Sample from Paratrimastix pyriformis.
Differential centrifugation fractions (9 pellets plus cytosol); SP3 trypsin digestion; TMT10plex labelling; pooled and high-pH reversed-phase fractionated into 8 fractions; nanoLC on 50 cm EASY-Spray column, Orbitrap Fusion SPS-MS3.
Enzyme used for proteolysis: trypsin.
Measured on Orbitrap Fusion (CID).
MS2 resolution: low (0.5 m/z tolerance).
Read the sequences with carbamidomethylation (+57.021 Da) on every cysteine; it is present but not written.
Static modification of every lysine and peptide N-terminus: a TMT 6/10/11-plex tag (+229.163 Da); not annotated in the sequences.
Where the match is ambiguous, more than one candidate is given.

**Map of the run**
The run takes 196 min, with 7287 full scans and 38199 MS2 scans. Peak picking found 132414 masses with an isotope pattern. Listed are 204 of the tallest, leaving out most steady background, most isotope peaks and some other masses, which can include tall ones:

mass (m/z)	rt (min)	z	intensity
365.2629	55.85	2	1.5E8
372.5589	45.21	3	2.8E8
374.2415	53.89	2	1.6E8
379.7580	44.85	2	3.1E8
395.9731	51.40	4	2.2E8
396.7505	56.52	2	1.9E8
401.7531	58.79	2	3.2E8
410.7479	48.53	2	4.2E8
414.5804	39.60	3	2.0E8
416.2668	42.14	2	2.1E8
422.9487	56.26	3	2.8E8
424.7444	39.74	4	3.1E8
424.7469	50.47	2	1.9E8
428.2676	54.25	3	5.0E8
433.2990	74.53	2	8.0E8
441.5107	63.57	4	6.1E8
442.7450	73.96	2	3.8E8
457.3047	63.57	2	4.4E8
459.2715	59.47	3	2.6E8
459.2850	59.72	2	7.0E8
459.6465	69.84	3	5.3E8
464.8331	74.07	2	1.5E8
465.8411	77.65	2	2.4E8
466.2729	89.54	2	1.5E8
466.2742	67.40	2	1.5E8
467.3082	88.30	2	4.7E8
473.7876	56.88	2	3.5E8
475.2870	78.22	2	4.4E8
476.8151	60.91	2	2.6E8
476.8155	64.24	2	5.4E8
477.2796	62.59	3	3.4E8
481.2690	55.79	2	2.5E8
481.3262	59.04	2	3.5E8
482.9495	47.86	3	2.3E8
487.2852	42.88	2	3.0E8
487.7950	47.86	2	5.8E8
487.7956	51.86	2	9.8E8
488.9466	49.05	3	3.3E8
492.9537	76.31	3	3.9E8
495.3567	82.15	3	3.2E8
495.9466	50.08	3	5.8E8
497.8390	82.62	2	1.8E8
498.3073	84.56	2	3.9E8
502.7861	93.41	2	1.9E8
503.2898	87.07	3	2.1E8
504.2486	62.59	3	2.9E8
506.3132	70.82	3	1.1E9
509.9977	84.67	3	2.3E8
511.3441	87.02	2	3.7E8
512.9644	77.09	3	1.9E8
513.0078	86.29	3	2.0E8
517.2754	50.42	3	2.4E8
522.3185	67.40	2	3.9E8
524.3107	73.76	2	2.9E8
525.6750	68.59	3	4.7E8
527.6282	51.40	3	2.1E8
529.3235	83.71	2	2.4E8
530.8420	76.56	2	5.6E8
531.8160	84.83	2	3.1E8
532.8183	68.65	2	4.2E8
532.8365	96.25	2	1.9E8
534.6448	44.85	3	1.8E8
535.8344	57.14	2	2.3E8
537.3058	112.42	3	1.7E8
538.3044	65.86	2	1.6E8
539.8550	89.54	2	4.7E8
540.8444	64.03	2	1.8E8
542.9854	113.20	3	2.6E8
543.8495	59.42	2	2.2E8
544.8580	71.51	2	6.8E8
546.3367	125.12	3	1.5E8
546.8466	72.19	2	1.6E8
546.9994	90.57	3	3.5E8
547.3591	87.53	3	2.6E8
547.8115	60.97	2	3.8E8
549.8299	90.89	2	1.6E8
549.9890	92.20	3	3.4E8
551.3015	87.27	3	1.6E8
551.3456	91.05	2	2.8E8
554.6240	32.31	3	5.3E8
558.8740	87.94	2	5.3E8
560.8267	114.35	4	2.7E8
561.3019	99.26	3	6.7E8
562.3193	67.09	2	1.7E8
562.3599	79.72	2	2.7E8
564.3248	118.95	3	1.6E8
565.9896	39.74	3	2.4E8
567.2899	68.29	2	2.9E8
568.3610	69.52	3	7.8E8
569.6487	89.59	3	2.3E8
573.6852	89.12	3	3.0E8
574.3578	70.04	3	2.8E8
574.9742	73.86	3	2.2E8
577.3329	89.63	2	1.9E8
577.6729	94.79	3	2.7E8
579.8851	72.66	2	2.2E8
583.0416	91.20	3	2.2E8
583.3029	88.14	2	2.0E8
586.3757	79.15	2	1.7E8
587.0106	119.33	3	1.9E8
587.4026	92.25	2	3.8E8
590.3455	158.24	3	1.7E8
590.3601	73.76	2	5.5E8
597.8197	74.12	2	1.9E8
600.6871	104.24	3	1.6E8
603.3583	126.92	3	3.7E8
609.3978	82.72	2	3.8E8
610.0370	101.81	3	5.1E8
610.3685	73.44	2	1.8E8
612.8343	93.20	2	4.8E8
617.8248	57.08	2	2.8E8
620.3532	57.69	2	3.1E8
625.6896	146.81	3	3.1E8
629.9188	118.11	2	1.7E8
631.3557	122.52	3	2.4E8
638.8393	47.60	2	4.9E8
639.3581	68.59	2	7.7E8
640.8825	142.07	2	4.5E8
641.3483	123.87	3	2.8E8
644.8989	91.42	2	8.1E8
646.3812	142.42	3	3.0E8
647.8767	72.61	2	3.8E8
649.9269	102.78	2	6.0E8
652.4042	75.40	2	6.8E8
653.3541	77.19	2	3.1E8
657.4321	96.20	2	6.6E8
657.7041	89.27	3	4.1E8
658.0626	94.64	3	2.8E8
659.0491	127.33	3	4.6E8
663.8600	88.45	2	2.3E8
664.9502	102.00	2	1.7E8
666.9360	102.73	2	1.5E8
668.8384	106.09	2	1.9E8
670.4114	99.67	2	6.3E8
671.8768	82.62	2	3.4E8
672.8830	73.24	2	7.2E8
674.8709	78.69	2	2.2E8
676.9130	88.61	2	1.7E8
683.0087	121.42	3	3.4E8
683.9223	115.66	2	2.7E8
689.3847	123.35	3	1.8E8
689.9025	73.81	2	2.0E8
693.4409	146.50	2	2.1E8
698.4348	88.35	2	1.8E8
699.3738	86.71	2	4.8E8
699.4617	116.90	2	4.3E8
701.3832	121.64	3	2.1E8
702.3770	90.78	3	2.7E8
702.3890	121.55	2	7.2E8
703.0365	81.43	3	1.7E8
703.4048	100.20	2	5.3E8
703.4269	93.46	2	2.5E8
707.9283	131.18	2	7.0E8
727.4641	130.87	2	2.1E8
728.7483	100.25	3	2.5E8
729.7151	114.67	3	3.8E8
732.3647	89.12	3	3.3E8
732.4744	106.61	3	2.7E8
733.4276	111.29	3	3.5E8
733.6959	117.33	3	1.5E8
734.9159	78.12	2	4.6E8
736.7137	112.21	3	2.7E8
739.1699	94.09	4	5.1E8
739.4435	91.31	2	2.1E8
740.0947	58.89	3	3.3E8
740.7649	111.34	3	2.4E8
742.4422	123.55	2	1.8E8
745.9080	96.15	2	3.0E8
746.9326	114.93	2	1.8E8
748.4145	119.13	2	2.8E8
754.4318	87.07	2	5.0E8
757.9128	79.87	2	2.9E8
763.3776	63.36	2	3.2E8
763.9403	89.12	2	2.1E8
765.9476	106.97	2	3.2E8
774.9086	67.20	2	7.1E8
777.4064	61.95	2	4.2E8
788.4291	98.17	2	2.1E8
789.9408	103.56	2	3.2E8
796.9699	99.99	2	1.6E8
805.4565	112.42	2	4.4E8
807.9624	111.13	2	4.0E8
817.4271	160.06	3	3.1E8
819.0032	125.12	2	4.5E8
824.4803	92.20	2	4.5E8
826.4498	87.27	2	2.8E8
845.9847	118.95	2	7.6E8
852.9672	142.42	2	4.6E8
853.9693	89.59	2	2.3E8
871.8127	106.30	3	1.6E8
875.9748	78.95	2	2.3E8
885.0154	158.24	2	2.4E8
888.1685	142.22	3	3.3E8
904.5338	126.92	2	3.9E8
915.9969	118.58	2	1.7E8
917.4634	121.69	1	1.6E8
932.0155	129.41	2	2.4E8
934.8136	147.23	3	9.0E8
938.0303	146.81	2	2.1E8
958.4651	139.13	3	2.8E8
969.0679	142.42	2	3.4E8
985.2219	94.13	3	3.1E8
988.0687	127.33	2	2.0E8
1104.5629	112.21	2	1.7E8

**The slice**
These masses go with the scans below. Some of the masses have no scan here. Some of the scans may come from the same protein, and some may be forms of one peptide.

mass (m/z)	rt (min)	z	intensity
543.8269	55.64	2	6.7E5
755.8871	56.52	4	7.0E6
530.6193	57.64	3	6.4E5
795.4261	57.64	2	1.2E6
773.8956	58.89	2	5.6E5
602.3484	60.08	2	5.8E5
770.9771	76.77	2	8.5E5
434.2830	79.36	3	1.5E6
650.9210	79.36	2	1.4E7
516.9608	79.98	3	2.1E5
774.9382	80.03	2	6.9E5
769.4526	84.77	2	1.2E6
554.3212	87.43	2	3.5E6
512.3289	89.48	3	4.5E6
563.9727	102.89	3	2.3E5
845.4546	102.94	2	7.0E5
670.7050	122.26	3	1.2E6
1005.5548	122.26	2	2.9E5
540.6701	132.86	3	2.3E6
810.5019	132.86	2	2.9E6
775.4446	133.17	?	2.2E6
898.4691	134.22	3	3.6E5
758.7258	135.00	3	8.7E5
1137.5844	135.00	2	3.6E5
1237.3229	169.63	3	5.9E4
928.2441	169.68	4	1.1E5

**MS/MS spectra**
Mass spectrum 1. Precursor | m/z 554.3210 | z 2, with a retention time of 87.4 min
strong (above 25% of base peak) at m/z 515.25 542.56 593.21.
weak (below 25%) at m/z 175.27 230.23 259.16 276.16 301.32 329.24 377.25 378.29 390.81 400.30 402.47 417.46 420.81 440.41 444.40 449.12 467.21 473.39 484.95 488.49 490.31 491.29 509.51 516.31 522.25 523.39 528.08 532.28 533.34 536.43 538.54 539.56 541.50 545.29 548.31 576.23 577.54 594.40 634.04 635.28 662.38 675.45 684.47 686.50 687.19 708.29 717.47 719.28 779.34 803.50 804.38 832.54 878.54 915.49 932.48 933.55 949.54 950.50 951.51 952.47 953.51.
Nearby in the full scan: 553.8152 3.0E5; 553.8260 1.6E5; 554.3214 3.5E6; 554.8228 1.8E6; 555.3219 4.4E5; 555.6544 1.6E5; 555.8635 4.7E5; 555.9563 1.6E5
Leading candidate: VADFGLTR
Certainty: almost certain, 99%
Fragment ions: {"y1": 175.27, "y2-NH3": 259.16, "y2": 276.16, "a1": 301.32, "b1": 329.24, "b2": 400.30, "b3": 515.25, "b3 M+1": 516.31, "p-H2O++": 545.29, "y5-NH3": 576.23, "y5": 593.21, "y5 M+1": 594.40, "b4": 662.38, "y6": 708.29, "b5": 719.28, "y7": 779.34, "b6": 832.54, "b7-H2O": 915.49, "b7": 933.55}

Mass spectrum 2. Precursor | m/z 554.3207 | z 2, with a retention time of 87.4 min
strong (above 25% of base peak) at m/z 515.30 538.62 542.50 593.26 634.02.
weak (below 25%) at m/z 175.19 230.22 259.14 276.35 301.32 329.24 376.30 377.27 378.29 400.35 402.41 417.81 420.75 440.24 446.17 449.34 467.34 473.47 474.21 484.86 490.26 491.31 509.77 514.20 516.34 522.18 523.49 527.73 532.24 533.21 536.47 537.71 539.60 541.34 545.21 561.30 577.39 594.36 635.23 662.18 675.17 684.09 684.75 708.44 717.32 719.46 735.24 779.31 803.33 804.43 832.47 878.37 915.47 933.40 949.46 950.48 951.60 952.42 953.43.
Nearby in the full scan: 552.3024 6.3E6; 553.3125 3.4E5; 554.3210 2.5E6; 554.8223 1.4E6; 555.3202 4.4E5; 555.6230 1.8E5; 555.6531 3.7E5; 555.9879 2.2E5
Same precursor as scan 1 and at about the same time. Recurring here: that scan's b5, b6, b7, y1, y2, y5, y6 and y7.
Leading candidate: VADFGLTR
Certainty: almost certain, 99%
Fragment ions: {"y1": 175.19, "y2-NH3": 259.14, "y2": 276.35, "a1": 301.32, "b1": 329.24, "b2": 400.35, "y4": 446.17, "b3": 515.30, "b3 M+1": 516.34, "p-H2O++": 545.21, "y5": 593.26, "y5 M+1": 594.36, "y6": 708.44, "b5": 719.46, "y7": 779.31, "b6": 832.47, "b7-H2O": 915.47, "b7": 933.40}

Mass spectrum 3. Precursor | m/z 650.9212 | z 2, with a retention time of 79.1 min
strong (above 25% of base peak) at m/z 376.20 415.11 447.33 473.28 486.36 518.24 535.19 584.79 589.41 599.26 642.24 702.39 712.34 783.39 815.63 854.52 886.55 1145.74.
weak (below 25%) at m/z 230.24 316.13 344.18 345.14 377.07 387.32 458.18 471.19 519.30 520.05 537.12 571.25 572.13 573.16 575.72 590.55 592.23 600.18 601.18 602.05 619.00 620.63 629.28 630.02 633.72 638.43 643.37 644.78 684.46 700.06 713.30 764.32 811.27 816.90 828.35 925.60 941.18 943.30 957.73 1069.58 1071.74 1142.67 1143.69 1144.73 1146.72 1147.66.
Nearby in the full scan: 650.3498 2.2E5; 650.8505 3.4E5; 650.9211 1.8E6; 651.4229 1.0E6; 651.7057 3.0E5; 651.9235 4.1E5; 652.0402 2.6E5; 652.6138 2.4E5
Leading candidate: NAALIAAAK
Certainty: almost certain, 99%
Fragment ions: {"a1": 316.13, "b1": 344.18, "y1": 376.20, "y1 M+1": 377.07, "a2": 387.32, "b2": 415.11, "y2": 447.33, "a3": 458.18, "b3": 486.36, "y3": 518.24, "y3 M+1": 519.30, "a4 or y4-H2O": 571.25, "y4": 589.41, "y4 M+1": 590.55, "b4": 599.26, "b4 M+1": 600.18, "p-H2O++": 642.24, "y5": 702.39, "b5": 712.34, "b5 M+1": 713.30, "b6": 783.39, "y6": 815.63, "b7": 854.52, "y7": 886.55, "b8": 925.60, "y8": 957.73}

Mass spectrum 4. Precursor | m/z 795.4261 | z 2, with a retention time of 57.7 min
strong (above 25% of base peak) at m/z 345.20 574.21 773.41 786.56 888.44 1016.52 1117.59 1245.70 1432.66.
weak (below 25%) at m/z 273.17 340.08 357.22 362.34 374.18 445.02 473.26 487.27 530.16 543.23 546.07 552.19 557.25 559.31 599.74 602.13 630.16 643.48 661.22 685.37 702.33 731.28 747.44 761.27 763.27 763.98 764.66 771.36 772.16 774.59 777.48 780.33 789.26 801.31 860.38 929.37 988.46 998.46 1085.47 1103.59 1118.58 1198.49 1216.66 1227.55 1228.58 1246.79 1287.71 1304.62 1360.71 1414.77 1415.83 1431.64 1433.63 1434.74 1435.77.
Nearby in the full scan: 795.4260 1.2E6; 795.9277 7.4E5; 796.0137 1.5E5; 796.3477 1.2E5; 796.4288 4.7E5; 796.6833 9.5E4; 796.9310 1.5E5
Leading candidate: DQTSQVQSLAQR
Certainty: almost certain, 99%
Fragment ions: {"b1": 345.20, "y3-NH3": 357.22, "y3": 374.18, "b2": 473.26, "y4": 487.27, "y10++": 559.31, "b3 or y5": 574.21, "b4": 661.22, "y6-NH3": 685.37, "y6": 702.33, "b5-H2O": 771.36, "p-H2O++": 786.56, "b5": 789.26, "y7": 801.31, "a6": 860.38, "b6": 888.44, "y8": 929.37, "a7": 988.46, "y9": 1016.52, "b8-H2O": 1085.47, "b8": 1103.59, "y10": 1117.59, "y10 M+1": 1118.58, "b9": 1216.66, "y11-H2O": 1227.55, "y11-NH3": 1228.58, "y11": 1245.70, "y11 M+1": 1246.79, "b10": 1287.71, "b11": 1415.83}

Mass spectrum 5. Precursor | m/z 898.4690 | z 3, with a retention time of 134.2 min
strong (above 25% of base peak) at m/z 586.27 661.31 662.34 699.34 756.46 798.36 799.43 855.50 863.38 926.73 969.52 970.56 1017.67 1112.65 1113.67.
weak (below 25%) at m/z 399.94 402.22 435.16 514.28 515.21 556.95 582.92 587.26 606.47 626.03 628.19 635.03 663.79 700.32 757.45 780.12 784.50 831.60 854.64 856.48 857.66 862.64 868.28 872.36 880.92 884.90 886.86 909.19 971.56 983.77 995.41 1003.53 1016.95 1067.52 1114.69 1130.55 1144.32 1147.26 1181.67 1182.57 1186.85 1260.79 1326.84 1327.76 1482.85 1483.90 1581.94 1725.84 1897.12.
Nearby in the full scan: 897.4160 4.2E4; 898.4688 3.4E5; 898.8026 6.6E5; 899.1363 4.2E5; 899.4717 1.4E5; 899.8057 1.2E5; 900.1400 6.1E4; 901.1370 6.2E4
Leading candidate: GDIAIGVNPDSVDVWQHPELFR
Certainty: almost certain, 99%
Fragment ions: {"y6++": 399.94, "b2": 402.22, "y3": 435.16, "y8++": 556.95, "b4": 586.27, "b4 M+1": 587.26, "y9++": 606.47, "b11-H2O++": 626.03, "b11++": 635.03, "y5": 661.31, "y5 M+1": 662.34, "y10++": 663.79, "b5": 699.34, "b5 M+1": 700.32, "b6": 756.46, "b6 M+1": 757.45, "y6": 798.36, "y6 M+1": 799.43, "b7": 855.50, "b7 M+1": 856.48, "y14++": 863.38, "b15++": 884.90, "b8 or y16++": 969.52, "b17++": 1016.95, "y8": 1112.65, "y8 M+1": 1113.67, "b19++": 1130.55, "b10": 1181.67, "b10 M+1": 1182.57, "b20++": 1186.85, "y10": 1326.84, "y10 M+1": 1327.76, "b13": 1482.85, "b13 M+1": 1483.90, "b14": 1581.94}

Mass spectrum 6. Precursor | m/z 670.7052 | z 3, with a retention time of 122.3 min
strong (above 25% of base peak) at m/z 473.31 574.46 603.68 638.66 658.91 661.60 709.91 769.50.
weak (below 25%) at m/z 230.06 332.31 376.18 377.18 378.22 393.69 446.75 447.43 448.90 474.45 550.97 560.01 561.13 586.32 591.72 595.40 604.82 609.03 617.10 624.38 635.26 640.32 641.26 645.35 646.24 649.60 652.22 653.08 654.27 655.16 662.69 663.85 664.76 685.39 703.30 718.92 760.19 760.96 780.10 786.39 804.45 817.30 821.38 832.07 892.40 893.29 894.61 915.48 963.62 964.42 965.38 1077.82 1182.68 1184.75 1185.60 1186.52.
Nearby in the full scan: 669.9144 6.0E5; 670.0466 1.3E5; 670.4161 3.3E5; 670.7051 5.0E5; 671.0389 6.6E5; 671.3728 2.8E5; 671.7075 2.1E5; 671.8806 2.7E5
Leading candidate: MLSLFAGQETETPK
Certainty: almost certain, 99%
Fragment ions: {"y1": 376.18, "y2": 473.31, "y2 M+1": 474.45, "y8++": 560.01, "y3": 574.46, "y9-H2O++": 586.32, "y9++": 595.40, "b9++": 603.68, "b10-H2O++": 645.35, "b10++": 654.27, "y4-H2O": 685.39, "y4": 703.30, "b11-H2O++": 709.91, "b11++": 718.92, "b12++": 769.50, "y5-H2O": 786.39, "y5": 804.45, "b5": 821.38, "b6": 892.40, "y6-H2O": 915.48}

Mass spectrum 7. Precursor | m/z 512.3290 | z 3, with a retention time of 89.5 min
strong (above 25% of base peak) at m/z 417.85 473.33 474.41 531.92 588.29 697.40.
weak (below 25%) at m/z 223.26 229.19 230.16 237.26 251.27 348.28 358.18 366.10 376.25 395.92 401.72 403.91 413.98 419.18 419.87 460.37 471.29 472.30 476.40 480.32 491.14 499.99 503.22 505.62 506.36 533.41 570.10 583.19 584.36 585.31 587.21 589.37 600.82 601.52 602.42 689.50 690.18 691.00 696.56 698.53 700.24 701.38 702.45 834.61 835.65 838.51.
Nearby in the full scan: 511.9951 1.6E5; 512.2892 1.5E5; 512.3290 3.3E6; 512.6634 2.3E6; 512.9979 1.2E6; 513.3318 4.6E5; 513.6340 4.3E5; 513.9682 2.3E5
Leading candidate: QILIHIDPK
Certainty: almost certain, 99%
Fragment ions: {"y2++": 237.26, "b1": 358.18, "y1": 376.25, "b5++": 417.85, "y5++": 419.87, "b2": 471.29, "y2": 473.33, "y6++": 476.40, "b7++": 531.92, "b3": 584.36, "b3 M+1": 585.31, "y3": 588.29, "b4": 697.40, "b4 M+1": 698.53, "y4": 701.38, "y4 M+1": 702.45, "b5": 834.61, "b5 M+1": 835.65, "y5": 838.51}

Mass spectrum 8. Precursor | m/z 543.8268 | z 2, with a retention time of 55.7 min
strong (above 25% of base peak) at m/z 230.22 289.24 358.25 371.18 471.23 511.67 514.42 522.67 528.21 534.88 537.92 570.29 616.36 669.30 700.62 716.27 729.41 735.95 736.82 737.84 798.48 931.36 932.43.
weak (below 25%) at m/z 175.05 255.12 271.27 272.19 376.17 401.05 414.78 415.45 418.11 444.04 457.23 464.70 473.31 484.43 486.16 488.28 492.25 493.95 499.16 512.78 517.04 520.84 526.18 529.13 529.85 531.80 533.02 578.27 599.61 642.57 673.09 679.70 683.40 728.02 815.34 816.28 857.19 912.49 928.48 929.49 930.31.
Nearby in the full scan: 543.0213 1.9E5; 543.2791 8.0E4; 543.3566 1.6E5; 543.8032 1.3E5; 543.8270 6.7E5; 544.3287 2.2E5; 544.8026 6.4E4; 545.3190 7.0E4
Leading candidate: QLVVEGGR
Certainty: almost certain, 99%
Fragment ions: {"y1": 175.05, "y3-NH3": 272.19, "y3": 289.24, "b1": 358.25, "y4": 418.11, "b2": 471.23, "p-H2O++": 534.88, "b3": 570.29, "y6": 616.36, "b4": 669.30, "y7": 729.41, "b5": 798.48, "b7": 912.49}

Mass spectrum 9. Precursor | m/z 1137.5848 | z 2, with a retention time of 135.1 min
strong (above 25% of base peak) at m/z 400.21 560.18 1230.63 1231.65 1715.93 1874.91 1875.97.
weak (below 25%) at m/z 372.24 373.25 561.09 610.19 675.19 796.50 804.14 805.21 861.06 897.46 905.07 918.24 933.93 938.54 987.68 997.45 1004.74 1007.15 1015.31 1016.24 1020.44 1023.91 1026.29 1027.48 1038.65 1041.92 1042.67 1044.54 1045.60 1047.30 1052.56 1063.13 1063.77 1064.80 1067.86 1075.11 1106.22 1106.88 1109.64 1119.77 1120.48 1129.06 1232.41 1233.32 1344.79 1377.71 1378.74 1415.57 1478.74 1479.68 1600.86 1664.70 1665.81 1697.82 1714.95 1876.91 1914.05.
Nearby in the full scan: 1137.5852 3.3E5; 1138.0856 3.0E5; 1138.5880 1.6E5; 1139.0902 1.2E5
Leading candidate: GIPLGETFPLSEEDAQWR
Certainty: almost certain, 99%
Fragment ions: {"a2": 372.24, "b2": 400.21, "y4": 560.18, "y4 M+1": 561.09, "b4": 610.19, "y5": 675.19, "b6": 796.50, "y6 or y13++": 804.14, "b7": 897.46, "y8": 1020.44, "b8": 1044.54, "b8 M+1": 1045.60, "y10": 1230.63, "y10 M+1": 1231.65, "y11": 1377.71, "y11 M+1": 1378.74, "y12": 1478.74, "y12 M+1": 1479.68, "y14": 1664.70, "b14-NH3": 1697.82, "b14": 1714.95, "y16": 1874.91, "b16": 1914.05}

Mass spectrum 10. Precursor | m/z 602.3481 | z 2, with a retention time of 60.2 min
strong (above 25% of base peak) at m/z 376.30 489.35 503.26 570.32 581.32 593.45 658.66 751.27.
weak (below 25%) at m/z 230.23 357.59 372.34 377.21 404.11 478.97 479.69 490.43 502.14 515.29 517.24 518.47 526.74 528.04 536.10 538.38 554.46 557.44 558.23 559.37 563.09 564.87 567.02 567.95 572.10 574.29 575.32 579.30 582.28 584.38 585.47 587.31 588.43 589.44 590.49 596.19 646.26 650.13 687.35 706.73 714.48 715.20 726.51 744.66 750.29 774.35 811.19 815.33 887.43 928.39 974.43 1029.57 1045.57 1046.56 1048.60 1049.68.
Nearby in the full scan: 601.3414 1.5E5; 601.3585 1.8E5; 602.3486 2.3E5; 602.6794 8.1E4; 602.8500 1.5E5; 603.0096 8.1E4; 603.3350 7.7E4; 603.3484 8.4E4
Leading candidate: SLQEQLTR
Certainty: highly likely, 90%
Fragment ions: {"y4": 517.24, "b3": 558.23, "b3 M+1": 559.37, "p-H2O++": 593.45, "y5": 646.26, "b4": 687.35, "y6": 774.35, "b5": 815.33, "y7": 887.43, "b6": 928.39, "b7": 1029.57}

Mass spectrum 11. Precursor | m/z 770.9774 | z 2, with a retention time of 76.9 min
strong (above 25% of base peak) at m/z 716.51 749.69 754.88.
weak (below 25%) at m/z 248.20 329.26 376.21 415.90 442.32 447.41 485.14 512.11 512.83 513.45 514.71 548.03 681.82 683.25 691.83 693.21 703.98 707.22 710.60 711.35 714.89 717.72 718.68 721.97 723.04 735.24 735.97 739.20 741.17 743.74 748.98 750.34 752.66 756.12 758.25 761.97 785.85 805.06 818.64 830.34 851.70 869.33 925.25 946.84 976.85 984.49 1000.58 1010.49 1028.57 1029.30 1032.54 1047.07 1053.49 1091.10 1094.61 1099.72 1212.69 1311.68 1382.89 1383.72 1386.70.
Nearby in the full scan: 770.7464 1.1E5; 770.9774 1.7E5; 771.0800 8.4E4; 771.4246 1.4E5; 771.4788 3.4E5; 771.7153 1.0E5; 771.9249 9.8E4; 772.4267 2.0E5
Leading candidate: VLAPTPTGGAAK
Certainty: more likely than not, 75%
Fragment ions: {"b1": 329.26, "y1": 376.21, "y7++": 415.90, "b2": 442.32, "b3": 513.45, "b5": 711.35, "y6-NH3": 716.51, "p-H2O++": 761.97, "y7": 830.34, "y9": 1028.57, "y10": 1099.72, "y11": 1212.69}

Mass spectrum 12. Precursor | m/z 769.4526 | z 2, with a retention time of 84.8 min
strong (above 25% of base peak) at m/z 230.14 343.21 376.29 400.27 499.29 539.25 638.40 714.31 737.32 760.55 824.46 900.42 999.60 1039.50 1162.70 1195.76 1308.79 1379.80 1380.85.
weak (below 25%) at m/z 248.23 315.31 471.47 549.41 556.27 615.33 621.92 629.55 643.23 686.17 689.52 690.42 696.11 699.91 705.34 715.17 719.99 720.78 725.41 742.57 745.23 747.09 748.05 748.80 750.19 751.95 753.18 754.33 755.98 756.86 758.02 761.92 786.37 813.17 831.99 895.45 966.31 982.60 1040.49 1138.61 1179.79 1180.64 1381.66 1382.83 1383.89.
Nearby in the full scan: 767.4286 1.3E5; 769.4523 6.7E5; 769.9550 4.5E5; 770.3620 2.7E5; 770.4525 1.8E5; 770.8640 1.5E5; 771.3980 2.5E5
Leading candidate: IGVGSAGEVYK
Certainty: almost certain, 99%
Fragment ions: {"a1": 315.31, "b1": 343.21, "y1": 376.29, "b2": 400.27, "b3": 499.29, "y2": 539.25, "b4": 556.27, "a5": 615.33, "y3": 638.40, "b5": 643.23, "b6": 714.31, "b6 M+1": 715.17, "p-H2O++": 760.55, "y5": 824.46, "y6": 895.45, "b8": 900.42, "y7": 982.60, "b9": 999.60, "y8": 1039.50, "y8 M+1": 1040.49, "y9": 1138.61, "b10": 1162.70, "y10": 1195.76}

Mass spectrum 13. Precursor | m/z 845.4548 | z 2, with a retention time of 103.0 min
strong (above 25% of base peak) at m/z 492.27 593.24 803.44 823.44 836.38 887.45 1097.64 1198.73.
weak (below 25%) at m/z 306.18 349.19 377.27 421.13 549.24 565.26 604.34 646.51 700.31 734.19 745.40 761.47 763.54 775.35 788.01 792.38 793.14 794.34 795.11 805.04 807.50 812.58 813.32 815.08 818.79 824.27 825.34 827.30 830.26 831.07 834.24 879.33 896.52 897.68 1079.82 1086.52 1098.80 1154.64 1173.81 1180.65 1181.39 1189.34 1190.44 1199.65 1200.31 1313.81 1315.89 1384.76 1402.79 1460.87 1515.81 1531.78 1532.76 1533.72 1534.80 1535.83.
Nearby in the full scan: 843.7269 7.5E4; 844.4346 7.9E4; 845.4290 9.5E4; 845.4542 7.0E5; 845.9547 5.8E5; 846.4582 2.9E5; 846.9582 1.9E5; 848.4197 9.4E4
Leading candidate: FDTPLPGESAASLR
Certainty: almost certain, 99%
Fragment ions: {"a1": 349.19, "b1": 377.27, "b2": 492.27, "y11++": 549.24, "a3": 565.26, "b3": 593.24, "y6": 604.34, "a5": 775.35, "b5": 803.44, "p-H2O++": 836.38, "y9": 887.45, "b8": 1086.52, "y11": 1097.64, "y11 M+1": 1098.80, "y12-H2O": 1180.65, "y12": 1198.73, "y12 M+1": 1199.65, "y13": 1313.81, "b12-H2O": 1384.76, "b12": 1402.79, "b13": 1515.81}

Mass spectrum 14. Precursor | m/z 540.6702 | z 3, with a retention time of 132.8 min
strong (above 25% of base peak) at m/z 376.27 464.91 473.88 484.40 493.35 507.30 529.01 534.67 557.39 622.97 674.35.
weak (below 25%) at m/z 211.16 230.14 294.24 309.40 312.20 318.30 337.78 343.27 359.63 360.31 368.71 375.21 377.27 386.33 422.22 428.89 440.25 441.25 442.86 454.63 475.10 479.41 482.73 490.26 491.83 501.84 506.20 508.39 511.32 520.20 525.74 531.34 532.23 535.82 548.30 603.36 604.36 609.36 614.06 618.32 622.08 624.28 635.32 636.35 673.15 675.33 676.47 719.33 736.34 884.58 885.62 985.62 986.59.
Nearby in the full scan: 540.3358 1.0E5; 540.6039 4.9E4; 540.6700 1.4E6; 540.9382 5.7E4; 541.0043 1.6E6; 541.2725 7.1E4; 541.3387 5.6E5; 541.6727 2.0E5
Leading candidate: IFIAPLTQMK
Certainty: almost certain, 99%
Fragment ions: {"y3++": 318.30, "b1": 343.27, "y4++": 368.71, "y1": 376.27, "y1 M+1": 377.27, "b5++": 386.33, "b6++": 442.86, "y6-H2O++": 464.91, "y6++": 473.88, "b7-H2O++": 484.40, "b7++": 493.35, "y2": 507.30, "y2 M+1": 508.39, "p-H2O+++": 534.67, "b8-H2O++": 548.30, "b8++": 557.39, "b3": 603.36, "b3 M+1": 604.36, "y3-NH3": 618.32, "b9++": 622.97, "y3": 635.32, "y3 M+1": 636.35, "b4": 674.35, "b4 M+1": 675.33, "y4": 736.34, "b6": 884.58, "b6 M+1": 885.62, "b7": 985.62, "b7 M+1": 986.59}

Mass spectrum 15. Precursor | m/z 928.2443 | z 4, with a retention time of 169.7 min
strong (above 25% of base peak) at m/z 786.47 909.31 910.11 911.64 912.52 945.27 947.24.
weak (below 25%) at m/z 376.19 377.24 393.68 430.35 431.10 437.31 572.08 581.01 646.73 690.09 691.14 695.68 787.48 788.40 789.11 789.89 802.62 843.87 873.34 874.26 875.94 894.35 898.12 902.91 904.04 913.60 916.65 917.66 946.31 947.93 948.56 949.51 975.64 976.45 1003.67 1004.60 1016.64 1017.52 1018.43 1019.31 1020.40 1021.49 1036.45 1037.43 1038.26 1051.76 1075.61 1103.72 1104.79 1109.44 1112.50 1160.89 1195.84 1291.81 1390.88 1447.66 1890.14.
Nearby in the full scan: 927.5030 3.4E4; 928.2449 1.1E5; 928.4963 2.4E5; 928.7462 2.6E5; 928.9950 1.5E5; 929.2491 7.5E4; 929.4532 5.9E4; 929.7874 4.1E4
Leading candidate: TVPYNLVSGMVDAQLAPETDPVYFSPEALK
Certainty: almost certain, 99%
Fragment ions: {"y1": 376.19, "y1 M+1": 377.24, "y5++": 393.68, "b2": 430.35, "y6++": 437.31, "y5": 786.47, "y5 M+1": 787.48, "y6": 873.34, "y6 M+1": 874.26, "b15++": 909.31, "y14++": 911.64, "b16++": 945.27, "y15++": 947.24, "y16++": 1003.67, "b7": 1016.64, "b7 M+1": 1017.52, "y7": 1020.40, "y7 M+1": 1021.49, "a8": 1075.61, "b8": 1103.72, "y19++": 1160.89, "b10": 1291.81, "b11": 1390.88}

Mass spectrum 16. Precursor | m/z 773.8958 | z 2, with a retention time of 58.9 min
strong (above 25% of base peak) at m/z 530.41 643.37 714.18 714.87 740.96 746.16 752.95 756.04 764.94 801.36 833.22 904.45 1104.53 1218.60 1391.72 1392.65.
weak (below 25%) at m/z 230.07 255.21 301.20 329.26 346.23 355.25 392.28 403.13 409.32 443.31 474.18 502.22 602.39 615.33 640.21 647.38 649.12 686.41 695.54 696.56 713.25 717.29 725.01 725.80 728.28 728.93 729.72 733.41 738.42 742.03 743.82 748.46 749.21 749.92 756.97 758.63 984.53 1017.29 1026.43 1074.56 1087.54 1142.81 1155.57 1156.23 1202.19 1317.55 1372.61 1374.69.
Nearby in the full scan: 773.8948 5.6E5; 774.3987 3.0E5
Leading candidate: VNSLASPQECGR
Certainty: almost certain, 99%
Fragment ions: {"a1": 301.20, "b1": 329.26, "y3": 392.28, "b2": 443.31, "a3": 502.22, "b3": 530.41, "a4": 615.33, "b4": 643.37, "y5": 649.12, "a5": 686.41, "b5-H2O": 696.56, "b5": 714.18, "y6-H2O": 728.28, "y6": 746.16, "p-H2O++": 764.94, "b6": 801.36, "y7": 833.22, "y8": 904.45, "y9": 1017.29, "b8": 1026.43, "y10-NH3": 1087.54, "y10": 1104.53, "b9": 1155.57, "y11": 1218.60, "b11": 1372.61}

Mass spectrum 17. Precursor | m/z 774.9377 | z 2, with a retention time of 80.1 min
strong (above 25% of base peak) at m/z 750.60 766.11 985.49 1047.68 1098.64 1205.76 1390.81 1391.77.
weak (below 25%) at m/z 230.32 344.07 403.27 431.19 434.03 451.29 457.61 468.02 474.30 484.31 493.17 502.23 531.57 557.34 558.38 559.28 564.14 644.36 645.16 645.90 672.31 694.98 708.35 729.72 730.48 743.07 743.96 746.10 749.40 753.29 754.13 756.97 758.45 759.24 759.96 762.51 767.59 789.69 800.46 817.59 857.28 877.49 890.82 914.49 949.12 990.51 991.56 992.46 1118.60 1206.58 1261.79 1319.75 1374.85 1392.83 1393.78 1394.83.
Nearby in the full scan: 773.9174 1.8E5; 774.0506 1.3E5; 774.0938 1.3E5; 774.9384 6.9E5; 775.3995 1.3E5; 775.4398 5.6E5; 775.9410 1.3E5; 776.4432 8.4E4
Leading candidate: NSAGLQGGAIYIR
Certainty: almost certain, 99%
Fragment ions: {"b1": 344.07, "a2": 403.27, "b2": 431.19, "y3": 451.29, "a3": 474.30, "b3-H2O": 484.31, "b3": 502.23, "b4": 559.28, "a5": 644.36, "b5": 672.31, "y7": 749.40, "p-H2O++": 766.11, "b6": 800.46, "y8": 877.49, "b8": 914.49, "b9": 985.49, "y9": 990.51, "y10": 1047.68, "b10": 1098.64, "y11": 1118.60, "y12": 1205.76, "y12 M+1": 1206.58, "b11": 1261.79, "b12": 1374.85}

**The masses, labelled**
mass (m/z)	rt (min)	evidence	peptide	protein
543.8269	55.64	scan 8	QLVVEGGR	4-alpha-glucanotransferase (A0ABQ8UQA7)
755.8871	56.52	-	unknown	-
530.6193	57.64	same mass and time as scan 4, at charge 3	DQTSQVQSLAQR	Myosin-2 heavy chain (A0ABQ8UV24)
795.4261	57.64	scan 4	DQTSQVQSLAQR	Myosin-2 heavy chain (A0ABQ8UV24)
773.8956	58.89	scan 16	VNSLASPQECGR	4-alpha-glucanotransferase (A0ABQ8UQA7)
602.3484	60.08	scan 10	SLQEQLTR	Myosin-2 heavy chain (A0ABQ8UV24)
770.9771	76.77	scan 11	VLAPTPTGGAAK (uncertain)	Myosin-2 heavy chain (A0ABQ8UV24), if the peptide is right
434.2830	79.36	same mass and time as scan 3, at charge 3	NAALIAAAK	Serine/threonine-protein kinase CTR1 (A0ABQ8UKI7)
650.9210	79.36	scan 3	NAALIAAAK	Serine/threonine-protein kinase CTR1 (A0ABQ8UKI7)
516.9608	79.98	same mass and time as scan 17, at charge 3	NSAGLQGGAIYIR	Serine/threonine-protein kinase CTR1 (A0ABQ8UKI7)
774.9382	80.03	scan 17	NSAGLQGGAIYIR	Serine/threonine-protein kinase CTR1 (A0ABQ8UKI7)
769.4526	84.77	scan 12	IGVGSAGEVYK	Serine/threonine-protein kinase CTR1 (A0ABQ8UKI7)
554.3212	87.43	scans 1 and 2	VADFGLTR	Serine/threonine-protein kinase CTR1 (A0ABQ8UKI7)
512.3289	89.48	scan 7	QILIHIDPK	Serine/threonine-protein kinase CTR1 (A0ABQ8UKI7)
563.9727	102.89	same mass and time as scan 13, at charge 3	FDTPLPGESAASLR	4-alpha-glucanotransferase (A0ABQ8UQA7)
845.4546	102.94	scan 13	FDTPLPGESAASLR	4-alpha-glucanotransferase (A0ABQ8UQA7)
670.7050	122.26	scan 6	MLSLFAGQETETPK	Serine/threonine-protein kinase CTR1 (A0ABQ8UKI7)
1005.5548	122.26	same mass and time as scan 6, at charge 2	MLSLFAGQETETPK	Serine/threonine-protein kinase CTR1 (A0ABQ8UKI7)
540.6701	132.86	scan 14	IFIAPLTQMK	Serine/threonine-protein kinase CTR1 (A0ABQ8UKI7)
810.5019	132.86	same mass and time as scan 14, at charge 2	IFIAPLTQMK	Serine/threonine-protein kinase CTR1 (A0ABQ8UKI7)
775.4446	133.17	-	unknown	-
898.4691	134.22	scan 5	GDIAIGVNPDSVDVWQHPELFR	4-alpha-glucanotransferase (A0ABQ8UQA7)
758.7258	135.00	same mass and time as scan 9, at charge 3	GIPLGETFPLSEEDAQWR	Myosin-2 heavy chain (A0ABQ8UV24)
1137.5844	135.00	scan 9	GIPLGETFPLSEEDAQWR	Myosin-2 heavy chain (A0ABQ8UV24)
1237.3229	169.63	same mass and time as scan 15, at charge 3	TVPYNLVSGMVDAQLAPETDPVYFSPEALK	Myosin-2 heavy chain (A0ABQ8UV24)
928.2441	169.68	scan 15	TVPYNLVSGMVDAQLAPETDPVYFSPEALK	Myosin-2 heavy chain (A0ABQ8UV24)

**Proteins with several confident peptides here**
- Scans 1, 2, 3, 6, 7, 12, 14 and 17: 7 peptides of Serine/threonine-protein kinase CTR1 (PAPYR_4122, A0ABQ8UKI7). These scans cover residues 1229-1241, 1927-1937, 2067-2074, 2295-2303, 2598-2606, 2684-2697 and 2746-2755 of its 2880 residues.
- Scans 4, 9, 10 and 15: 4 peptides of Myosin-2 heavy chain (PAPYR_185, A0ABQ8UV24). These scans cover residues 7554-7565, 7690-7707, 7879-7908 and 8104-8111 of its 8148 residues. Scan 11 may belong here too.
- Scans 5, 8, 13 and 16: 4 peptides of 4-alpha-glucanotransferase (PAPYR_3605, A0ABQ8UQA7). These scans cover residues 328-341, 859-880, 1137-1148 and 1368-1375 of its 1404 residues.